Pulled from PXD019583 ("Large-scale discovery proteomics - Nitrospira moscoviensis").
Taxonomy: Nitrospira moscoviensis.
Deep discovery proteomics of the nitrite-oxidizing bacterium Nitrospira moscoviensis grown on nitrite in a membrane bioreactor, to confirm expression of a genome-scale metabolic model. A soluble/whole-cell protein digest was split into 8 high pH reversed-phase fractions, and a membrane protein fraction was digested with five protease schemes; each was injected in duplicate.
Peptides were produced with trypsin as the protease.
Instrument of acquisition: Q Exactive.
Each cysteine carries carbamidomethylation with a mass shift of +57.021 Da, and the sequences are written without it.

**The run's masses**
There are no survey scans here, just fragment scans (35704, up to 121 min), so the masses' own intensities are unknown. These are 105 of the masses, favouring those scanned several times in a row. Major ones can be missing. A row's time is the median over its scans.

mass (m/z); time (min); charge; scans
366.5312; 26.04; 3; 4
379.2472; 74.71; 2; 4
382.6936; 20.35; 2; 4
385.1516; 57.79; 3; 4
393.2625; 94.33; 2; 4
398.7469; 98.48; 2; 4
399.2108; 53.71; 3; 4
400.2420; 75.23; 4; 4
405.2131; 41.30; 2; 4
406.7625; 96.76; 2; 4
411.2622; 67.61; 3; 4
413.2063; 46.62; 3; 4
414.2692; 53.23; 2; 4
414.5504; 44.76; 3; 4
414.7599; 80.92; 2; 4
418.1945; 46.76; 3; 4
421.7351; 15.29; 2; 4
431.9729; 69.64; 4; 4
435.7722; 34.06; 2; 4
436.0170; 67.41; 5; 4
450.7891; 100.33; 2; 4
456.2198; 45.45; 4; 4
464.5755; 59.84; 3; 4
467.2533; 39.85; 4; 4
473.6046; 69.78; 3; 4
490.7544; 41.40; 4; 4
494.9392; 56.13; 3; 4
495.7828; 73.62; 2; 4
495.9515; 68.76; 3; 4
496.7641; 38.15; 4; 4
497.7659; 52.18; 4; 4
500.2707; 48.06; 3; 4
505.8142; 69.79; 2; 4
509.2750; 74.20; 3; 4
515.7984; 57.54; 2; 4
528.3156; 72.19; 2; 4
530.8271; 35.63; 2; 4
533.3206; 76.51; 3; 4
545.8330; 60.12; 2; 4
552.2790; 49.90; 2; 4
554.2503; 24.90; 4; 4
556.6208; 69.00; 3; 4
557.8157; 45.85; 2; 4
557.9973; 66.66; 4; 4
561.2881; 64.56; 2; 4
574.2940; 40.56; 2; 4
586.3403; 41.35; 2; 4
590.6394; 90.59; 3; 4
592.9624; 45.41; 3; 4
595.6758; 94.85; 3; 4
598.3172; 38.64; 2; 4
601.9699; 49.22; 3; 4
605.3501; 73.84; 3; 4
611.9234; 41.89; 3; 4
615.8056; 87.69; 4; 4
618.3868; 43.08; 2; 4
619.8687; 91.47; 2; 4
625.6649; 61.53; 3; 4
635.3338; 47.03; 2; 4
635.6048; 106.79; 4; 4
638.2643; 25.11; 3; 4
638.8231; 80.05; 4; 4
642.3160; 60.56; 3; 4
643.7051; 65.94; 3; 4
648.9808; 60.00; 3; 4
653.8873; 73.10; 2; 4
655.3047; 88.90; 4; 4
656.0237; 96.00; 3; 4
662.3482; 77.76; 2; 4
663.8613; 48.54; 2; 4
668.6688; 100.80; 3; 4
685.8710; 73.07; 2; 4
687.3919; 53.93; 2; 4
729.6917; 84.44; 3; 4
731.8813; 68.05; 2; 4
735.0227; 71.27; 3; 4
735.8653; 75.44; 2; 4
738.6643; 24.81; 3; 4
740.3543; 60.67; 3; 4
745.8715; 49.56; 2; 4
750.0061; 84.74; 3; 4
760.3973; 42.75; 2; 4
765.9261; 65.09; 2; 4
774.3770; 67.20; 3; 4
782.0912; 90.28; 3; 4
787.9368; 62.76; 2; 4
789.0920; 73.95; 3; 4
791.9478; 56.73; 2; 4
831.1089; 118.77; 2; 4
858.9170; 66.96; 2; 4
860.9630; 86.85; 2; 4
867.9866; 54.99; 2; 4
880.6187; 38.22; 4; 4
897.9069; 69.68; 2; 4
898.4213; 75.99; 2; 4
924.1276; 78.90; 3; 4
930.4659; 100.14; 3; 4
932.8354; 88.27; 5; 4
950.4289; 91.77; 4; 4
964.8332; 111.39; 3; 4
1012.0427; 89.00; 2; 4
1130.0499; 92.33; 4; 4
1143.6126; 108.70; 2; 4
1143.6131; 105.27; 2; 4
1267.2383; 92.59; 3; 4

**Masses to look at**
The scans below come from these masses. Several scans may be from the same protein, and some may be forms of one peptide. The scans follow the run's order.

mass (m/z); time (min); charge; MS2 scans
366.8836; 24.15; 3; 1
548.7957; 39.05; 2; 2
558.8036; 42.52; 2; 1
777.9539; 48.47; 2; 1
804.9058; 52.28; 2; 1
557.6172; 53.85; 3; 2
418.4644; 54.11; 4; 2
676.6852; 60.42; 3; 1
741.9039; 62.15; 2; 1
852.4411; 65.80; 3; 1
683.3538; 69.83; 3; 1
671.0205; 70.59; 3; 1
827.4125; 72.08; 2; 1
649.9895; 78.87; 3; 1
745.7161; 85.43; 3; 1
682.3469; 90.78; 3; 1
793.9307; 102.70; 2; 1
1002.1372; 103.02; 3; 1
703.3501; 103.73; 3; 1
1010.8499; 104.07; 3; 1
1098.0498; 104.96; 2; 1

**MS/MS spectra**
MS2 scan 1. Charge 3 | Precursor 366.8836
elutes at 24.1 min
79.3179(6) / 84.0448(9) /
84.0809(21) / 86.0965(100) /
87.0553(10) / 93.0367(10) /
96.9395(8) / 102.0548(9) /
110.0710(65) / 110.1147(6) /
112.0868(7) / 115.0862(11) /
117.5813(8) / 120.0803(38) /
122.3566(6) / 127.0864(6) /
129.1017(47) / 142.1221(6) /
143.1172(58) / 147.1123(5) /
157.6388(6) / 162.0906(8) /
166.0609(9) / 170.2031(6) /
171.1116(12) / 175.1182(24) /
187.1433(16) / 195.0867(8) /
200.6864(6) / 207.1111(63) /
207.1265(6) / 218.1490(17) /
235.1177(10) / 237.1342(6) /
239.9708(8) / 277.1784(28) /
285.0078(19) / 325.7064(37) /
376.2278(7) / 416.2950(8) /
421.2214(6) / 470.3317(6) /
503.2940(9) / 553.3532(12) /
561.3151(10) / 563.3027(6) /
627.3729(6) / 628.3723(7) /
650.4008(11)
Annotation: {"175.12": "y1", "416.30": "y3", "553.35": "y4", "277.18": "y4^2", "650.40": "y5", "325.71": "y5^2", "376.23": "y6^2", "207.11": "a2", "235.12": "internal PH", "84.08": "imm K-NH3", "86.10": "imm L/I", "110.07": "imm H", "112.09": "imm R-NH3", "120.08": "imm F"}
Hits:
- SFITPHLKR (0.99)
From: histidine kinase (NITMOv2_2703, A0A0K2GE31)

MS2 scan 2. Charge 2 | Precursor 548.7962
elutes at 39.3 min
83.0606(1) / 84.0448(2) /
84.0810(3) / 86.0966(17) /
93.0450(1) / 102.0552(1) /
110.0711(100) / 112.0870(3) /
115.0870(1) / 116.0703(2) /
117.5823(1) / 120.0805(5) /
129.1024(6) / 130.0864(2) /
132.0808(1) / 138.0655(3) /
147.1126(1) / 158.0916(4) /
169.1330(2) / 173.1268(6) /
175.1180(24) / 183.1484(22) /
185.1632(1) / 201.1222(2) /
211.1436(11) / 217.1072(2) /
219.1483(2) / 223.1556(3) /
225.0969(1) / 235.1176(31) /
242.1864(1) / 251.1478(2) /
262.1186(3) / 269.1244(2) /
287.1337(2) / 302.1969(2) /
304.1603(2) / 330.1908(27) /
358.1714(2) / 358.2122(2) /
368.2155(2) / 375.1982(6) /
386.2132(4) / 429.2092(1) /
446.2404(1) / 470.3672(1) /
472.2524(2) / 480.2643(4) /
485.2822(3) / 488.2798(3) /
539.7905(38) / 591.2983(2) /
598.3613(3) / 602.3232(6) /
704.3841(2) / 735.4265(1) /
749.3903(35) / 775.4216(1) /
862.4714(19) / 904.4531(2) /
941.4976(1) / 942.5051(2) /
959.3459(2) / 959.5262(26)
Annotation: {"175.12": "y1", "304.16": "y2", "375.20": "y3", "488.28": "y4", "602.32": "y5", "749.39": "y6", "862.47": "y7", "959.53": "y8", "480.26": "y8^2", "235.12": "b2", "158.09": "y1-NH3", "287.13": "y2-NH3", "358.17": "y3-NH3", "942.51": "y8-NH3", "217.11": "b2-H2O", "330.19": "b3-H2O", "591.30": "b5-H2O", "704.38": "b6-H2O", "775.42": "b7-H2O", "539.79": "prec-H2O^2", "183.15": "internal PL-CO", "211.14": "internal PL", "262.12": "internal FN", "358.21": "internal PLF", "446.24": "internal FNLA", "472.25": "internal PLFN", "84.04": "imm E-H2O", "86.10": "imm L/I", "102.06": "imm E", "110.07": "imm H", "112.09": "imm R-NH3", "120.08": "imm F"}
Hits:
- HPLFNLAER (0.99)
From: Phosphopantetheine adenylyltransferase (coaD, A0A0K2GC93)

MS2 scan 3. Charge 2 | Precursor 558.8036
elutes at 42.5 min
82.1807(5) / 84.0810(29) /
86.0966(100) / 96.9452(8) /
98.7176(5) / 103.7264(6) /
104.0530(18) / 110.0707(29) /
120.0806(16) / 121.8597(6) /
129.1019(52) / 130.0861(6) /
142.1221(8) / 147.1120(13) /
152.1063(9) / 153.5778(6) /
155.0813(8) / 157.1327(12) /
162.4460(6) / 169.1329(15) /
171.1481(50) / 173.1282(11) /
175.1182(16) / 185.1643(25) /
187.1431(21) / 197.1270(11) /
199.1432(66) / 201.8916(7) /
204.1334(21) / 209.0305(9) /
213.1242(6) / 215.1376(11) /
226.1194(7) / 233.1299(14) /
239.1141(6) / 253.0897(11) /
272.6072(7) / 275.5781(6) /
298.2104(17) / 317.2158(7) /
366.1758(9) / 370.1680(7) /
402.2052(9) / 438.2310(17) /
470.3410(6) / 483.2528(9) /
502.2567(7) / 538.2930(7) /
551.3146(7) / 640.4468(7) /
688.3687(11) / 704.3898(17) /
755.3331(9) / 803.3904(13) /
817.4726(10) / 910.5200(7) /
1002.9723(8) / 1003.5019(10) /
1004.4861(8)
Annotation: {"147.11": "y1", "204.13": "y2", "438.23": "y4", "551.31": "y5", "688.37": "y6", "803.39": "y7", "402.21": "y7^2", "1003.50": "y9", "502.26": "y9^2", "215.14": "b2", "129.10": "y1-H2O", "130.09": "y1-NH3", "197.13": "b2-H2O", "187.14": "a2", "366.18": "internal DHI", "84.08": "imm K-NH3", "86.10": "imm L/I", "110.07": "imm H", "120.08": "imm F"}
Hits:
- LTVDHIFSGK (0.99)
From: M23ase beta-sheet core domain-containing protein (NITMOv2_3548, A0A0K2GG63)
Likely co-fragmented peptide: VVVIGATGTIGK (2+), giving b2 199.14, b3 298.21, y3 317.22, y8 704.39, y9 817.47

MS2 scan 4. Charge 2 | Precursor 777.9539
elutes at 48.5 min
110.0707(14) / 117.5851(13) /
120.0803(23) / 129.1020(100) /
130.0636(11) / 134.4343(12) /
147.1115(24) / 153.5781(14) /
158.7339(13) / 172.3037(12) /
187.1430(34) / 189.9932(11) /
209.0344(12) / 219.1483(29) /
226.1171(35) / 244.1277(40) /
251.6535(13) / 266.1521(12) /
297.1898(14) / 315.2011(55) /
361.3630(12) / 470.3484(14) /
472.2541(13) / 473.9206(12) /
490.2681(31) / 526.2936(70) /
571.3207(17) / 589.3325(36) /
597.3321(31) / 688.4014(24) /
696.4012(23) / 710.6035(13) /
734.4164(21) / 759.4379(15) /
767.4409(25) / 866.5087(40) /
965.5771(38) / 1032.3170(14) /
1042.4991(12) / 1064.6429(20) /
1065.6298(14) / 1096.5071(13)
Annotation: {"147.11": "y1", "315.20": "y3", "526.29": "y5", "597.33": "y6", "696.40": "y7", "767.44": "y8", "866.51": "y9", "965.58": "y10", "1064.64": "y11", "490.27": "b4", "589.33": "b5", "688.40": "b6", "129.10": "y1-H2O", "297.19": "y3-H2O", "472.25": "b4-H2O", "571.32": "b5-H2O", "219.15": "a2", "244.13": "internal DK", "120.08": "imm F"}
Hits:
- VFDKVVVAVAPNPAK selected as M+1 (0.99)
From: Phosphopantetheine adenylyltransferase (coaD, A0A0K2GC93)

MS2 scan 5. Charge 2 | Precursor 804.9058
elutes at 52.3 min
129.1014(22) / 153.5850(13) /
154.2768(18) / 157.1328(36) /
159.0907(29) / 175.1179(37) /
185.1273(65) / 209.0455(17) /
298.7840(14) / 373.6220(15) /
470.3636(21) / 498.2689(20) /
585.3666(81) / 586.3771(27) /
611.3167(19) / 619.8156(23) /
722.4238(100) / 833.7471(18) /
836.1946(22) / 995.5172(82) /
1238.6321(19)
Annotation: {"175.12": "y1", "585.37": "y5", "722.42": "y6", "995.52": "y9", "498.27": "y9^2", "1238.63": "y11", "619.82": "y11^2", "185.13": "b2", "157.13": "a2", "159.09": "imm W"}
Hits:
- IAADGWSADHPILSR (0.90)
From: histidine kinase (NITMOv2_2703, A0A0K2GE31)

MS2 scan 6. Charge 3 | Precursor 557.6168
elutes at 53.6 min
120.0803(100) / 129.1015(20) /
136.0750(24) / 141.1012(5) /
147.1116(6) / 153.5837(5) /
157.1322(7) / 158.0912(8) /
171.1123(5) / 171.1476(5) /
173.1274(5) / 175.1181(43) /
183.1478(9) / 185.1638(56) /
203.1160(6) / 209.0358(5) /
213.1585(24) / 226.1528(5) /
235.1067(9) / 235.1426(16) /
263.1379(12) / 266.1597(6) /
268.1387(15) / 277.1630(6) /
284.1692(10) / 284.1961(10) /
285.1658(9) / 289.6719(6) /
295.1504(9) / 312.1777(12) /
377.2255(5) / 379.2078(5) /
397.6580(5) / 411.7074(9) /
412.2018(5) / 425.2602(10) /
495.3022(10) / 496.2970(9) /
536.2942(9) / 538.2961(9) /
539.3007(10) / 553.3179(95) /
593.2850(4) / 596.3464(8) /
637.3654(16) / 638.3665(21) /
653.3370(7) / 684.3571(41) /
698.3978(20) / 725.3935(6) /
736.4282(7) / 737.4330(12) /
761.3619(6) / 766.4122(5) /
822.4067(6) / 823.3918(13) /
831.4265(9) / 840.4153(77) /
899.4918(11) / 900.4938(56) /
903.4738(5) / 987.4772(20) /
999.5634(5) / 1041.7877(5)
Annotation: {"175.12": "y1", "312.18": "y2", "425.26": "y3", "496.30": "y4", "553.32": "y5", "277.16": "y5^2", "684.36": "y6", "831.43": "y7", "285.17": "b2", "495.30": "b4", "596.35": "b5", "725.39": "b6", "840.42": "b7", "987.48": "b8", "158.09": "y1-NH3", "295.15": "y2-NH3", "536.29": "y5-NH3", "268.14": "b2-NH3", "289.67": "b5-H2O^2", "822.41": "b7-H2O", "823.39": "b7-NH3", "411.71": "b7-H2O^2", "412.20": "b7-NH3^2", "379.21": "internal GALH", "120.08": "imm F"}
Hits:
- QRPITEDFMGALHR (0.99)
From: Lipoprotein (NITMOv2_0841, A0A0K2G8H7)
Likely co-fragmented peptide: IVYVVYTVR (2+), giving b2 213.16, y4 538.30, y5 637.37, y6 736.43, y7 899.49

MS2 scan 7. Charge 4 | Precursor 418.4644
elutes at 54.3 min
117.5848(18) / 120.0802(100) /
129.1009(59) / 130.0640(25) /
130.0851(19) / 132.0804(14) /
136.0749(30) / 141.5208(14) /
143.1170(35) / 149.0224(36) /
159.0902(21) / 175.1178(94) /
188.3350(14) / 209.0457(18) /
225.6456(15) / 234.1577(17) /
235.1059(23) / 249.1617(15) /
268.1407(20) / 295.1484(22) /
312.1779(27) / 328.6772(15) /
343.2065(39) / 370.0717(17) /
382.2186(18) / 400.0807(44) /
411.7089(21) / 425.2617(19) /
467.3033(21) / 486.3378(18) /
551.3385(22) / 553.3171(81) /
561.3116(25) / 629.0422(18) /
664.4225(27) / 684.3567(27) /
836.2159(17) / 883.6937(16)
Same neutral mass as scan 6, at another charge. Shared peaks include that scan's y1, y2, y3, y5 and y6.
Annotation: {"175.12": "y1", "312.18": "y2", "425.26": "y3", "553.32": "y5", "684.36": "y6", "382.22": "b3", "295.15": "y2-NH3", "268.14": "b2-NH3", "411.71": "b7-H2O^2", "120.08": "imm F"}
Hits:
- QRPITEDFMGALHR (0.90)
From: Lipoprotein (NITMOv2_0841, A0A0K2G8H7)

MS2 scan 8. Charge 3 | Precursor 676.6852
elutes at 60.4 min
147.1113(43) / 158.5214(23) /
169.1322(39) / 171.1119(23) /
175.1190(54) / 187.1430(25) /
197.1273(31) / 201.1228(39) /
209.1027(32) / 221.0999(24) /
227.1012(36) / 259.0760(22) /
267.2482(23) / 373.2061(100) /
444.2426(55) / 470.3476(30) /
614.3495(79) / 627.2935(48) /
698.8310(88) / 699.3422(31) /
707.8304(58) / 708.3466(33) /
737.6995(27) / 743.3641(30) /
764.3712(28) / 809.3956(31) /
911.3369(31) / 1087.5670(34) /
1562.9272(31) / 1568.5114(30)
Annotation: {"147.11": "y1", "373.21": "y3", "444.24": "y4", "614.35": "y6", "1087.57": "y11", "209.10": "b2", "627.29": "b6", "809.40": "b8-H2O"}
Hits:
- AHTVM(ox)ALSISDTGIGIAPEK selected as M+1 (0.90)
From: histidine kinase (NITMOv2_2703, A0A0K2GE31)

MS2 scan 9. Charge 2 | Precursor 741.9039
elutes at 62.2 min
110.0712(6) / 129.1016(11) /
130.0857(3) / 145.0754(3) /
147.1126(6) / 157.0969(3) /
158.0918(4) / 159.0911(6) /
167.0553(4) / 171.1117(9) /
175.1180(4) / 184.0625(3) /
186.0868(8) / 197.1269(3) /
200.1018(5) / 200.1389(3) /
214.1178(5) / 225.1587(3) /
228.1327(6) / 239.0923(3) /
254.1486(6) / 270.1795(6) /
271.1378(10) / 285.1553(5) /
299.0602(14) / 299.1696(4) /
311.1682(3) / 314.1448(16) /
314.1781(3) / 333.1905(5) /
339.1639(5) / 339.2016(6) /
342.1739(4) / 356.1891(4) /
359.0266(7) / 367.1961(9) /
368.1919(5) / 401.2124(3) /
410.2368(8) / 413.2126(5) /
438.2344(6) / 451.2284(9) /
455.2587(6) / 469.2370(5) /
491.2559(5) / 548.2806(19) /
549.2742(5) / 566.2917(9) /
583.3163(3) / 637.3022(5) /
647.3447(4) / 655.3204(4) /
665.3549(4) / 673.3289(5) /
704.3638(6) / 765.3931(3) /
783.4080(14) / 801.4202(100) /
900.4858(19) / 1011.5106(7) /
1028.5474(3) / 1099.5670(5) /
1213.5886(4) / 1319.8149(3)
Annotation: {"147.11": "y1", "333.19": "y2", "491.26": "y4", "548.28": "y5", "647.34": "y6", "704.36": "y7", "801.42": "y8", "401.21": "y8^2", "900.49": "y9", "1028.55": "y10", "171.11": "b2", "270.18": "b3", "455.26": "b5", "583.32": "b6", "129.10": "y1-H2O", "130.09": "y1-NH3", "783.41": "y8-H2O", "1011.51": "y10-NH3", "367.20": "b4-NH3", "438.23": "b5-NH3", "566.29": "b6-NH3", "665.35": "b7-NH3", "157.10": "internal GV", "158.09": "internal NA-CO", "186.09": "internal NA", "197.13": "internal VP", "200.10": "internal AQ", "200.14": "internal QV-CO", "214.12": "internal VN", "228.13": "internal QV", "254.15": "internal VPG", "271.14": "internal GVN", "285.16": "internal VNA", "299.17": "internal AQV", "311.17": "internal PGVG", "314.14": "internal NAQ", "342.17": "internal GVNA", "368.19": "internal PGVGG", "413.21": "internal VNAQ", "469.24": "internal PGVGGT", "159.09": "imm W"}
Hits:
- LGVNAQVPGVGGTWK (0.99)
From: histidine kinase (NITMOv2_2703, A0A0K2GE31)

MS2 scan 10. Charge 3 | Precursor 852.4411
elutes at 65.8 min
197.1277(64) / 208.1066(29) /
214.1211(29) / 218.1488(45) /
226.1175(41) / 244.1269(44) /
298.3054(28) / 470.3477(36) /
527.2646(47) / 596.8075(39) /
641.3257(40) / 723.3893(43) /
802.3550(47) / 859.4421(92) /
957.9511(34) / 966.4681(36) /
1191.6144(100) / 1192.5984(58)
Annotation: {"218.15": "y2", "723.39": "y7", "1191.61": "y11", "859.44": "y16^2", "244.13": "b2", "641.33": "b6", "226.12": "b2-H2O", "197.13": "internal PV", "527.26": "internal PLCGV"}
Hits:
- DKNSPVPVPLCGVPYHAATGYIAK selected as M+1 (0.90)
From: DNA mismatch repair protein MutS (mutS, A0A0K2GIR2)

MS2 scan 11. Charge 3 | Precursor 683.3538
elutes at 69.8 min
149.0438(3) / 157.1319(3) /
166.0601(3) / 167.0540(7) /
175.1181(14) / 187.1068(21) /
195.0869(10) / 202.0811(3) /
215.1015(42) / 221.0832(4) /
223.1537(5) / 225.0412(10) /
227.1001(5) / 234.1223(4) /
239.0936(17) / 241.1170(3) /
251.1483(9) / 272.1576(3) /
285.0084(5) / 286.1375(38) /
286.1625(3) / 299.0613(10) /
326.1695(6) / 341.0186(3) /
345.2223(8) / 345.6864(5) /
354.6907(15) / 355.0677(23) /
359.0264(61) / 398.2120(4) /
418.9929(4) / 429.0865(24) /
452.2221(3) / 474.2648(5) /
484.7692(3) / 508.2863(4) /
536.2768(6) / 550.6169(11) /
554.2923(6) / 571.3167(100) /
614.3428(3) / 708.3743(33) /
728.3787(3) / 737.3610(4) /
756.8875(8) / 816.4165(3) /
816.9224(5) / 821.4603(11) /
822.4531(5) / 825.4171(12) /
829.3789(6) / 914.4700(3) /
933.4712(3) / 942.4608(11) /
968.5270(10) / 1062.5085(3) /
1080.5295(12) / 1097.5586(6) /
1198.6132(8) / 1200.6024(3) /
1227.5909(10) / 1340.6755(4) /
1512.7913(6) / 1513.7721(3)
Annotation: {"175.12": "y1", "345.22": "y3", "474.26": "y4", "571.32": "y5", "286.16": "y5^2", "708.37": "y6", "354.69": "y6^2", "821.46": "y7", "968.53": "y8", "484.77": "y8^2", "1097.56": "y9", "1198.61": "y10", "728.38": "y13^2", "756.89": "y14^2", "825.42": "y15^2", "215.10": "b2", "286.14": "b3", "536.28": "b5", "737.36": "b8", "1080.53": "b11", "1227.59": "b12", "1340.68": "b13", "554.29": "y5-NH3", "345.69": "y6-H2O^2", "816.42": "y15-H2O^2", "933.47": "b10-H2O", "1062.51": "b11-H2O", "187.11": "a2", "508.29": "a5", "195.09": "internal HG", "202.08": "internal GGS", "223.15": "internal IH-CO", "227.10": "internal PE", "251.15": "internal IH", "326.17": "internal PEV", "816.92": "y15-H2O^2 iso1"}
Hits:
- DVAIHGGSLTEFLHPEVAR (0.99)
From: Phosphopantetheine adenylyltransferase (coaD, A0A0K2GC93)

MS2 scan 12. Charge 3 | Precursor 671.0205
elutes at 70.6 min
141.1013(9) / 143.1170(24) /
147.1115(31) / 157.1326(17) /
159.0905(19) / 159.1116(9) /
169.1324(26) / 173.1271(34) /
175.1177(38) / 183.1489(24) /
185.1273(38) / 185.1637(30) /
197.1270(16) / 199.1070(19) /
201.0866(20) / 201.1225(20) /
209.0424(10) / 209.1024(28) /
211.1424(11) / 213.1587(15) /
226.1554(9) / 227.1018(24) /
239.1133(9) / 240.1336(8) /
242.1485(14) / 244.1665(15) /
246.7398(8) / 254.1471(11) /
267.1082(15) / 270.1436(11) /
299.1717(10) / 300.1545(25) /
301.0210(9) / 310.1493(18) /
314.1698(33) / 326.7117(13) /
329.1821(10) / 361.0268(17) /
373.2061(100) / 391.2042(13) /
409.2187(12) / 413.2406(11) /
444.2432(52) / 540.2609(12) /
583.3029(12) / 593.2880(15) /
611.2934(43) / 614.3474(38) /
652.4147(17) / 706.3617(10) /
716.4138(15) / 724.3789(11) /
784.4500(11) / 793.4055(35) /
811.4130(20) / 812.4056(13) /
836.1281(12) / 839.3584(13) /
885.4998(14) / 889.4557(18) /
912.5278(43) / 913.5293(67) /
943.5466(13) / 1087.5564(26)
Annotation: {"147.11": "y1", "373.21": "y3", "444.24": "y4", "614.35": "y6", "784.45": "y8", "885.50": "y9", "1087.56": "y11", "209.10": "b2", "310.15": "b3", "409.22": "b4", "540.26": "b5", "611.29": "b6", "724.38": "b7", "811.41": "b8", "391.20": "b4-H2O", "593.29": "b6-H2O", "706.36": "b7-H2O", "793.41": "b8-H2O", "583.30": "a6", "242.15": "internal GIA", "329.18": "internal TGIG"}
Hits:
- AHTVMALSISDTGIGIAPEK (0.99)
From: histidine kinase (NITMOv2_2703, A0A0K2GE31)

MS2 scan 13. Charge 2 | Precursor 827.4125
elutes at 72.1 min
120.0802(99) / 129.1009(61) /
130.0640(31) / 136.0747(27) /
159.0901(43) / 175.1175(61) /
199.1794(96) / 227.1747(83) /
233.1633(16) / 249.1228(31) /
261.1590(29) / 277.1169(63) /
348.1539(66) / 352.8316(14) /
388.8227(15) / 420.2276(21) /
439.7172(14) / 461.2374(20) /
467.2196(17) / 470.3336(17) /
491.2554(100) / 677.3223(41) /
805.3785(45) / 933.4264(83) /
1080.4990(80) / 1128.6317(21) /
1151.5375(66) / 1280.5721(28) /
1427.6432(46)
Annotation: {"175.12": "y1", "491.26": "y5", "677.32": "y7", "805.38": "y8", "933.43": "y9", "467.22": "y9^2", "1080.50": "y10", "1151.54": "y11", "1280.57": "y12", "1427.64": "y13", "227.17": "b2", "199.18": "a2", "233.16": "internal IF-CO", "249.12": "internal FE-CO", "261.16": "internal IF", "277.12": "internal FE", "348.15": "internal FEA", "461.24": "internal IFEA", "120.08": "imm F"}
Hits:
- LIFEAFQQADAGTSR (0.99)
From: histidine kinase (NITMOv2_2703, A0A0K2GE31)

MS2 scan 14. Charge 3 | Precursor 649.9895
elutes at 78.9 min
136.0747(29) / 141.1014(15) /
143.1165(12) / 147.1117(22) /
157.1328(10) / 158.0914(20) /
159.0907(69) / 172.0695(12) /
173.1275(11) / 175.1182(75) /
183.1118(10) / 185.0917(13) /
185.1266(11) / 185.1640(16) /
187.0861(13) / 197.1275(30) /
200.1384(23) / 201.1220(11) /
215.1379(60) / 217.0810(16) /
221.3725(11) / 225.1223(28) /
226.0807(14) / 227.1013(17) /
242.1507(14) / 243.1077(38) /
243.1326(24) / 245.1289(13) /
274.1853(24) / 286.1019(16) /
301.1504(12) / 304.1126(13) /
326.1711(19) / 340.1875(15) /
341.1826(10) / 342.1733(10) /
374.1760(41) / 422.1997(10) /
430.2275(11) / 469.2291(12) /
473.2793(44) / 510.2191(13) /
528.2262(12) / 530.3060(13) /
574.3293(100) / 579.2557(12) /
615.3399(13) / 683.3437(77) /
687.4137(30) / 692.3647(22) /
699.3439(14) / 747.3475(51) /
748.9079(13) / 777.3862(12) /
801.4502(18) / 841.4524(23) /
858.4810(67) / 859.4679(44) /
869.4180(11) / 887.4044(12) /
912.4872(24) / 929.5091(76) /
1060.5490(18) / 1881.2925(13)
Annotation: {"175.12": "y1", "274.19": "y2", "473.28": "y4", "574.33": "y5", "687.41": "y6", "801.45": "y7", "858.48": "y8", "929.51": "y9", "1060.55": "y10", "243.13": "b2", "887.40": "b8", "158.09": "y1-NH3", "841.45": "y8-NH3", "912.49": "y9-NH3", "225.12": "b2-H2O", "326.17": "b3-H2O", "528.23": "b5-H2O", "215.14": "a2", "172.07": "internal GN", "217.08": "internal TD", "243.11": "internal NQ", "286.10": "internal TDS-H2O", "301.15": "internal SVN", "304.11": "internal TDS", "342.17": "internal VNQ"}
Hits:
- ELTDSVNQMAGNLTAQVR selected as M+1 (0.99)
From: histidine kinase (NITMOv2_2703, A0A0K2GE31)

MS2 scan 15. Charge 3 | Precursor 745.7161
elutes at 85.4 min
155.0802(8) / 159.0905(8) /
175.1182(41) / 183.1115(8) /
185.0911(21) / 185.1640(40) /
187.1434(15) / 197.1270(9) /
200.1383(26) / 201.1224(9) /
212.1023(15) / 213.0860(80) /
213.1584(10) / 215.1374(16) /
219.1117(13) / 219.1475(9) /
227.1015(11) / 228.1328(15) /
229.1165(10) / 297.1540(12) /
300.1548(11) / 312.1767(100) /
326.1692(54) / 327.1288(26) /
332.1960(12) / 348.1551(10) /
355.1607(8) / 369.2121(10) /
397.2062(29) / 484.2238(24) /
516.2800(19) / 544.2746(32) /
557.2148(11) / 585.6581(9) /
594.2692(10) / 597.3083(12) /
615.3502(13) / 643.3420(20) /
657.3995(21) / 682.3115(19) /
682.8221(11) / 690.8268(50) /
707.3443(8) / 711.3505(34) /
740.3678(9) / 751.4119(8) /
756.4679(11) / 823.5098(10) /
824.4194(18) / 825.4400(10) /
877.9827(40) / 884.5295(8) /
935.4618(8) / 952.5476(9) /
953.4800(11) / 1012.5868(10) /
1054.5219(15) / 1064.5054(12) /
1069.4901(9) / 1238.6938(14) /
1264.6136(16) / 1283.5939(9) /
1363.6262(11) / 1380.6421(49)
Annotation: {"175.12": "y1", "312.18": "y2", "484.22": "y4", "597.31": "y5", "711.35": "y6", "953.48": "y8", "1054.52": "y9", "1283.59": "y11", "1380.64": "y12", "690.83": "y12^2", "213.16": "b2", "952.55": "b9", "935.46": "y8-H2O", "1363.63": "y12-NH3", "682.31": "y12-NH3^2", "185.16": "a2", "300.15": "internal DLA", "326.17": "internal PDL", "327.13": "internal PND", "332.20": "internal LAF", "397.21": "internal PDLA", "544.27": "internal PDLAF", "557.21": "internal PNDTE", "643.34": "internal PDLAFV"}
Hits:
- LVPDLAFVPNDTELNLGDHR (0.99)
From: DNA mismatch repair protein MutS (mutS, A0A0K2GIR2)

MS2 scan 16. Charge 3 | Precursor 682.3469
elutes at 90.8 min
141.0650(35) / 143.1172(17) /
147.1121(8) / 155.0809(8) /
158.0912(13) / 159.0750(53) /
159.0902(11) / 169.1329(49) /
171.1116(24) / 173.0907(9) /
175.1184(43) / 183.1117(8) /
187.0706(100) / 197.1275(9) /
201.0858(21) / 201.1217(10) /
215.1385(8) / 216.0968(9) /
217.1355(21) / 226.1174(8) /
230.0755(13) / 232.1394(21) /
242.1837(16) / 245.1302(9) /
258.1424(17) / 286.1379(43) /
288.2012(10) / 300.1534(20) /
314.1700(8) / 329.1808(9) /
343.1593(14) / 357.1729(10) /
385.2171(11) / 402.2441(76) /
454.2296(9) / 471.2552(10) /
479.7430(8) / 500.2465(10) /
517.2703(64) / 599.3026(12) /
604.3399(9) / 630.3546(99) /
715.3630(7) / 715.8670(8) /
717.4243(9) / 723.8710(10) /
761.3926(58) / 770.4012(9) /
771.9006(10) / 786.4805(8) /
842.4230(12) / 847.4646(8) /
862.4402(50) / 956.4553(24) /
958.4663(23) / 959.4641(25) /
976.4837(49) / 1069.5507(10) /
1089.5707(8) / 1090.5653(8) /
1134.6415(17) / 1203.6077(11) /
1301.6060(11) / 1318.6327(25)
Annotation: {"175.12": "y1", "288.20": "y2", "402.24": "y3", "517.27": "y4", "630.35": "y5", "761.39": "y6", "862.44": "y7", "976.48": "y8", "1089.57": "y9", "1203.61": "y10", "1318.63": "y11", "723.87": "y12^2", "187.07": "b2", "286.14": "b3", "357.17": "b4", "599.30": "b6", "842.42": "b8", "956.46": "b9", "1069.55": "b10", "158.09": "y1-NH3", "385.22": "y3-NH3", "500.25": "y4-NH3", "958.47": "y8-H2O", "959.46": "y8-NH3", "479.74": "y8-H2O^2", "1301.61": "y11-NH3", "715.36": "y12-NH3^2", "771.90": "y13-NH3^2", "159.08": "a2", "258.14": "a3", "329.18": "a4", "143.12": "internal VA-CO", "171.11": "internal VA", "173.09": "internal AE-CO", "201.09": "internal AE", "216.10": "internal NT", "217.14": "internal MI-CO", "230.08": "internal DN", "242.18": "internal LK", "245.13": "internal MI", "300.15": "internal EVA", "314.17": "internal AEL", "343.16": "internal DNI", "471.26": "internal LKDN", "715.87": "y12-NH3^2 iso1", "1090.57": "y9 iso1"}
Hits:
- GEVAELKDNINTMIDNLR (0.99)
From: histidine kinase (NITMOv2_2703, A0A0K2GE31)

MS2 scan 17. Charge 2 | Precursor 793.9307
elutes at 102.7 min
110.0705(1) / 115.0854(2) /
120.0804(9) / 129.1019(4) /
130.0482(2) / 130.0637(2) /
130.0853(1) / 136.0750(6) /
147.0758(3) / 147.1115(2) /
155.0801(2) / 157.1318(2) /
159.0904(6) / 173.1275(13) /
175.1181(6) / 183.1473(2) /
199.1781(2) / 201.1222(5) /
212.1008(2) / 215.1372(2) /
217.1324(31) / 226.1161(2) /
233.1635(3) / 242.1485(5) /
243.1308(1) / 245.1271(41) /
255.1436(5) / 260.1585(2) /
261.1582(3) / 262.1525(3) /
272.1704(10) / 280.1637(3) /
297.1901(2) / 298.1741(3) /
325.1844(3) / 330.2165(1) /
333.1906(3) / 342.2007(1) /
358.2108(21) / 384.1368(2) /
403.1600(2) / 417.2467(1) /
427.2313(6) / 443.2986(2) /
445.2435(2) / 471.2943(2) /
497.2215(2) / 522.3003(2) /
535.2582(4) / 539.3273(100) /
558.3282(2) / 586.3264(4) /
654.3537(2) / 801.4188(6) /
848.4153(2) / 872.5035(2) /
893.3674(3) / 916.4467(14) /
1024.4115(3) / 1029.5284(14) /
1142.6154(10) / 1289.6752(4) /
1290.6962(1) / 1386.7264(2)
Annotation: {"175.12": "y1", "272.17": "y2", "539.33": "y5", "654.35": "y6", "801.42": "y7", "916.45": "y8", "1029.53": "y9", "1142.62": "y10", "1289.68": "y11", "1386.73": "y12", "201.12": "b2", "298.17": "b3", "445.24": "b4", "558.33": "b5", "255.14": "y2-NH3", "522.30": "y5-NH3", "280.16": "b3-H2O", "427.23": "b4-H2O", "173.13": "a2", "417.25": "a4", "155.08": "internal PG", "217.13": "internal PF-CO", "233.16": "internal FL-CO", "245.13": "internal PF", "261.16": "internal FL", "342.20": "internal LLD", "358.21": "internal LPF", "471.29": "internal LPFL", "120.08": "imm F"}
Hits:
- SLPFLLDFDPGLPR (0.99)
From: histidine kinase (NITMOv2_2703, A0A0K2GE31)

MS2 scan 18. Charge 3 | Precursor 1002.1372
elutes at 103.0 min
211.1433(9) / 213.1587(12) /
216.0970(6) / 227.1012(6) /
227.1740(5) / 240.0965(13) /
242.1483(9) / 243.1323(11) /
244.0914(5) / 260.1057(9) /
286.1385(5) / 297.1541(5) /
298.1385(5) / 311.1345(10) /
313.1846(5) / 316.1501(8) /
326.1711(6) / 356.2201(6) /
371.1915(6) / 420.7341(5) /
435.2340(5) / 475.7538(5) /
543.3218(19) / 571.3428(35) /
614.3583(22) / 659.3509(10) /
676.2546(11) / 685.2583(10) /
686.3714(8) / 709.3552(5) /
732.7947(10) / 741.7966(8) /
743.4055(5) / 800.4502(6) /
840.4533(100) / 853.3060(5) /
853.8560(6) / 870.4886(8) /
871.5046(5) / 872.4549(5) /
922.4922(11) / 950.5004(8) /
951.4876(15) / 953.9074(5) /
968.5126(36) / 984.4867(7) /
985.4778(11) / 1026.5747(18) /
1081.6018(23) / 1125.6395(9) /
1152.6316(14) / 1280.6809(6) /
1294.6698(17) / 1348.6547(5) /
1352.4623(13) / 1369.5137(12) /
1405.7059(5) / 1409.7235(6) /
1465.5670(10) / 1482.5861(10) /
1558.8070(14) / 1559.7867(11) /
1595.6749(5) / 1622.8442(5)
Annotation: {"543.32": "y5", "614.36": "y6", "743.41": "y7", "840.45": "y8", "420.73": "y8^2", "968.51": "y9", "1081.60": "y10", "1152.63": "y11", "1280.68": "y12", "1409.72": "y13", "216.10": "b2", "1369.51": "b11", "685.26": "b11^2", "1482.59": "b12", "741.80": "b12^2", "1595.67": "b13", "950.50": "y9-H2O", "951.49": "y9-NH3", "475.75": "y9-H2O^2", "1352.46": "b11-NH3", "676.25": "b11-H2O^2", "1465.57": "b12-NH3", "732.79": "b12-H2O^2", "853.86": "b14-H2O^2", "953.91": "b16-NH3^2", "211.14": "internal PL", "227.10": "internal PE", "227.17": "internal LI", "242.15": "internal IQ", "243.13": "internal IE", "298.14": "internal PEA", "313.18": "internal QAI", "371.19": "internal IEQ"}
Hits:
- QSWDDGRDMYDLIEQAIQPEAPLSAR (0.90)
From: DNA mismatch repair protein MutS (mutS, A0A0K2GIR2)

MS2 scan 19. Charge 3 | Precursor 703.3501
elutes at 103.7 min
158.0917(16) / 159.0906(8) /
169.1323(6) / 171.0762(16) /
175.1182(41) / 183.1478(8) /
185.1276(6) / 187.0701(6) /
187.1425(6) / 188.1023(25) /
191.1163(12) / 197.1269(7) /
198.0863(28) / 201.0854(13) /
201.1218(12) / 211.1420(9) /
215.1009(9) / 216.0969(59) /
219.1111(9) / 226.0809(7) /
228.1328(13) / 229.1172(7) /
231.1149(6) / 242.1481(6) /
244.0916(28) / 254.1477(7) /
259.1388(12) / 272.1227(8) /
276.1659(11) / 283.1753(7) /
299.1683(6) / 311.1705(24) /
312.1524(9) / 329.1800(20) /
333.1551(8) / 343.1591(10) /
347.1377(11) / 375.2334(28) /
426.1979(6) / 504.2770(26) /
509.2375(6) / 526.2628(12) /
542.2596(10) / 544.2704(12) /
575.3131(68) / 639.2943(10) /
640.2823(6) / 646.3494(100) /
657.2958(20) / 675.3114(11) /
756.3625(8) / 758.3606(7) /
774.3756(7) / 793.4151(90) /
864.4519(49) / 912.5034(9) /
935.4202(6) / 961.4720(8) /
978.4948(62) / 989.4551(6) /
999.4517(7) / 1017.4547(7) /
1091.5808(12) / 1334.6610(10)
Annotation: {"175.12": "y1", "276.17": "y2", "375.23": "y3", "504.28": "y4", "575.31": "y5", "646.35": "y6", "793.42": "y7", "864.45": "y8", "978.49": "y9", "1091.58": "y10", "1334.66": "y12", "216.10": "b2", "329.18": "b3", "544.27": "b5", "675.31": "b6", "774.38": "b7", "1017.45": "b9", "158.09": "y1-NH3", "259.14": "y2-NH3", "961.47": "y9-NH3", "198.09": "b2-H2O", "311.17": "b3-H2O", "312.15": "b3-NH3", "426.20": "b4-NH3", "526.26": "b5-H2O", "657.30": "b6-H2O", "756.36": "b7-H2O", "999.45": "b9-H2O", "188.10": "a2", "191.12": "internal AF-CO", "201.09": "internal AE", "201.12": "internal VT", "215.10": "internal VD", "219.11": "internal AF", "228.13": "internal IN", "229.12": "internal EV", "231.11": "internal MV", "242.15": "internal QL", "244.09": "internal DQ", "272.12": "internal AAE", "299.17": "internal LNA", "333.16": "internal NAF", "343.16": "internal VDQ", "347.14": "internal NTM"}
Hits:
- NTINTMVDQLNAFAAEVTR (0.99)
From: histidine kinase (NITMOv2_2703, A0A0K2GE31)

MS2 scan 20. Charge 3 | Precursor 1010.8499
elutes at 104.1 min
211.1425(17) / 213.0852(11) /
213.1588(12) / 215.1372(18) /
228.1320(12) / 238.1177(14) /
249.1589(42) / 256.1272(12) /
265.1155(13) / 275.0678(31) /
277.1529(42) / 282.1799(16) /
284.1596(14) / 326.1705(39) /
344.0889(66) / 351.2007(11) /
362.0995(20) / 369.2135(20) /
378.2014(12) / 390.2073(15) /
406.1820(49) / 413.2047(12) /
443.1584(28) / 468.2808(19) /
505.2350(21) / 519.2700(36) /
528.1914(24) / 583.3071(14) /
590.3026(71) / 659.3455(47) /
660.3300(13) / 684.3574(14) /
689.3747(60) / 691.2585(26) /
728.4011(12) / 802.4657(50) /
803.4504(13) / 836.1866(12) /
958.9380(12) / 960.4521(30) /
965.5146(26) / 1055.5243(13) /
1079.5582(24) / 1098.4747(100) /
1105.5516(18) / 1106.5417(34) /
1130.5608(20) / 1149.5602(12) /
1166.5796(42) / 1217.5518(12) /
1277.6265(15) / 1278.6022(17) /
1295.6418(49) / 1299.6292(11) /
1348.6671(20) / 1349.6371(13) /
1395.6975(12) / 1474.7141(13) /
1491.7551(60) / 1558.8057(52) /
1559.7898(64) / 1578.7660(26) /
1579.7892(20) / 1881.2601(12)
Annotation: {"406.18": "y3", "519.27": "y4", "590.30": "y5", "689.37": "y6", "802.47": "y7", "965.51": "y8", "1079.56": "y9", "1166.58": "y10", "1295.64": "y11", "1491.76": "y13", "1578.77": "y14", "1277.63": "y23^2", "277.15": "b2", "378.20": "b3", "1149.56": "y10-NH3", "1278.60": "y11-NH3", "1474.71": "y13-NH3", "728.40": "b7-H2O", "249.16": "a2", "238.12": "internal TPG-H2O", "256.13": "internal TPG", "284.16": "internal SPV", "326.17": "internal PVE", "369.21": "internal PGTL", "468.28": "internal PGTLV", "583.31": "internal PGTLVD"}
Hits:
- LYTPGTLVDTEFLSPVESNYLVALACR selected as M+2 (0.99)
From: DNA mismatch repair protein MutS (mutS, A0A0K2GIR2)

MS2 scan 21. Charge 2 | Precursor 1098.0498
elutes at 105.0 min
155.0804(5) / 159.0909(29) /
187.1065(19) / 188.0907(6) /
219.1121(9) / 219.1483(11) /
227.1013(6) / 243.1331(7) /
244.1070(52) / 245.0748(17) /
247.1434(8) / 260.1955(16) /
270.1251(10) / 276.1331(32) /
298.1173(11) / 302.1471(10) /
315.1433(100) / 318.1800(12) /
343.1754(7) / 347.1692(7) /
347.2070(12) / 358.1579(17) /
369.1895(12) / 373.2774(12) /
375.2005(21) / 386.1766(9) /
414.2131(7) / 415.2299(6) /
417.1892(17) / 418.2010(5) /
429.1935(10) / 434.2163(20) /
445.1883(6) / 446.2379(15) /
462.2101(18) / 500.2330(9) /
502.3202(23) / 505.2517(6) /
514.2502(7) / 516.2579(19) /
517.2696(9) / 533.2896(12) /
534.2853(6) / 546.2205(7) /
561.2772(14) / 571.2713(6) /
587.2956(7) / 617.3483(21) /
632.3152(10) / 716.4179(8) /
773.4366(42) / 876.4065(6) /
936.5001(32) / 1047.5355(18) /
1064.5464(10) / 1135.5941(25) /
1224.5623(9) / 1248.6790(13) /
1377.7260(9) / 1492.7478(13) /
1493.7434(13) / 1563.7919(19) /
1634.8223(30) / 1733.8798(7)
Annotation: {"260.20": "y2", "373.28": "y3", "502.32": "y4", "617.35": "y5", "716.42": "y6", "773.44": "y7", "936.50": "y8", "1064.55": "y9", "1135.59": "y10", "1248.68": "y11", "1377.73": "y12", "1492.75": "y13", "1563.79": "y14", "1634.82": "y15", "1733.88": "y16", "244.11": "b2", "315.14": "b3", "462.21": "b4", "561.28": "b5", "632.32": "b6", "1047.54": "y9-NH3", "434.22": "a4", "219.11": "internal AF", "219.15": "internal FV-CO", "243.13": "internal EL", "245.07": "internal DE", "247.14": "internal FV", "276.13": "internal GAF", "318.18": "internal AFV", "358.16": "internal DEL", "375.20": "internal GAFV", "429.19": "internal ADEL", "159.09": "imm W", "1493.74": "y13 iso1"}
Hits:
- WGAFVAADELAQYGVDELLK (0.99)
From: Lipoprotein (NITMOv2_0841, A0A0K2G8H7)

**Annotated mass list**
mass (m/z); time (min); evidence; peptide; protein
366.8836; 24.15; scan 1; SFITPHLKR; histidine kinase (A0A0K2GE31)
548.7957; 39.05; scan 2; HPLFNLAER; coaD
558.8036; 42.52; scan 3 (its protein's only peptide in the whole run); LTVDHIFSGK; M23ase beta-sheet core domain-containing protein (A0A0K2GG63) (rests on one peptide)
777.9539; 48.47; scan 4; VFDKVVVAVAPNPAK selected as M+1; coaD
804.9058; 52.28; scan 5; IAADGWSADHPILSR; histidine kinase (A0A0K2GE31)
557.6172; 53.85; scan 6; QRPITEDFMGALHR; Lipoprotein (A0A0K2G8H7)
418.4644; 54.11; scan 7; QRPITEDFMGALHR; Lipoprotein (A0A0K2G8H7)
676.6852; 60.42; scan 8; AHTVM(ox)ALSISDTGIGIAPEK selected as M+1; histidine kinase (A0A0K2GE31)
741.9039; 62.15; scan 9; LGVNAQVPGVGGTWK; histidine kinase (A0A0K2GE31)
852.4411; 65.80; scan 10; DKNSPVPVPLCGVPYHAATGYIAK selected as M+1; mutS
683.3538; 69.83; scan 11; DVAIHGGSLTEFLHPEVAR; coaD
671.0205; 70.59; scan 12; AHTVMALSISDTGIGIAPEK; histidine kinase (A0A0K2GE31)
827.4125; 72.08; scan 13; LIFEAFQQADAGTSR; histidine kinase (A0A0K2GE31)
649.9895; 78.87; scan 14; ELTDSVNQMAGNLTAQVR selected as M+1; histidine kinase (A0A0K2GE31)
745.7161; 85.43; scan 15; LVPDLAFVPNDTELNLGDHR; mutS
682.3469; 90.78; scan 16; GEVAELKDNINTMIDNLR; histidine kinase (A0A0K2GE31)
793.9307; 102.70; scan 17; SLPFLLDFDPGLPR; histidine kinase (A0A0K2GE31)
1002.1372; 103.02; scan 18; QSWDDGRDMYDLIEQAIQPEAPLSAR; mutS
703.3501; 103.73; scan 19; NTINTMVDQLNAFAAEVTR; histidine kinase (A0A0K2GE31)
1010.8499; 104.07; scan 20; LYTPGTLVDTEFLSPVESNYLVALACR selected as M+2; mutS
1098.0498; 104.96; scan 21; WGAFVAADELAQYGVDELLK; Lipoprotein (A0A0K2G8H7)

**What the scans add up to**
- Scans 1, 5, 8, 9, 12, 13, 14, 16, 17 and 19: 9 peptides of histidine kinase (NITMOv2_2703, A0A0K2GE31). These scans cover residues 206-223, 375-389, 438-456, 1167-1184, 1523-1536, 1571-1605, 1608-1622 and 1826-1834 of its 2099 residues.
- Scans 2, 4 and 11: 3 peptides of Phosphopantetheine adenylyltransferase (coaD, A0A0K2GC93). These scans cover residues 27-50 and 133-151 of its 162 residues.
- Scans 6, 7 and 21: 2 peptides of Lipoprotein (NITMOv2_0841, A0A0K2G8H7). These scans cover residues 201-234 of its 244 residues.
- Scans 10, 15, 18 and 20: 4 peptides of DNA mismatch repair protein MutS (mutS, A0A0K2GIR2). These scans cover residues 55-78, 109-135, 413-438 and 609-628 of its 884 residues.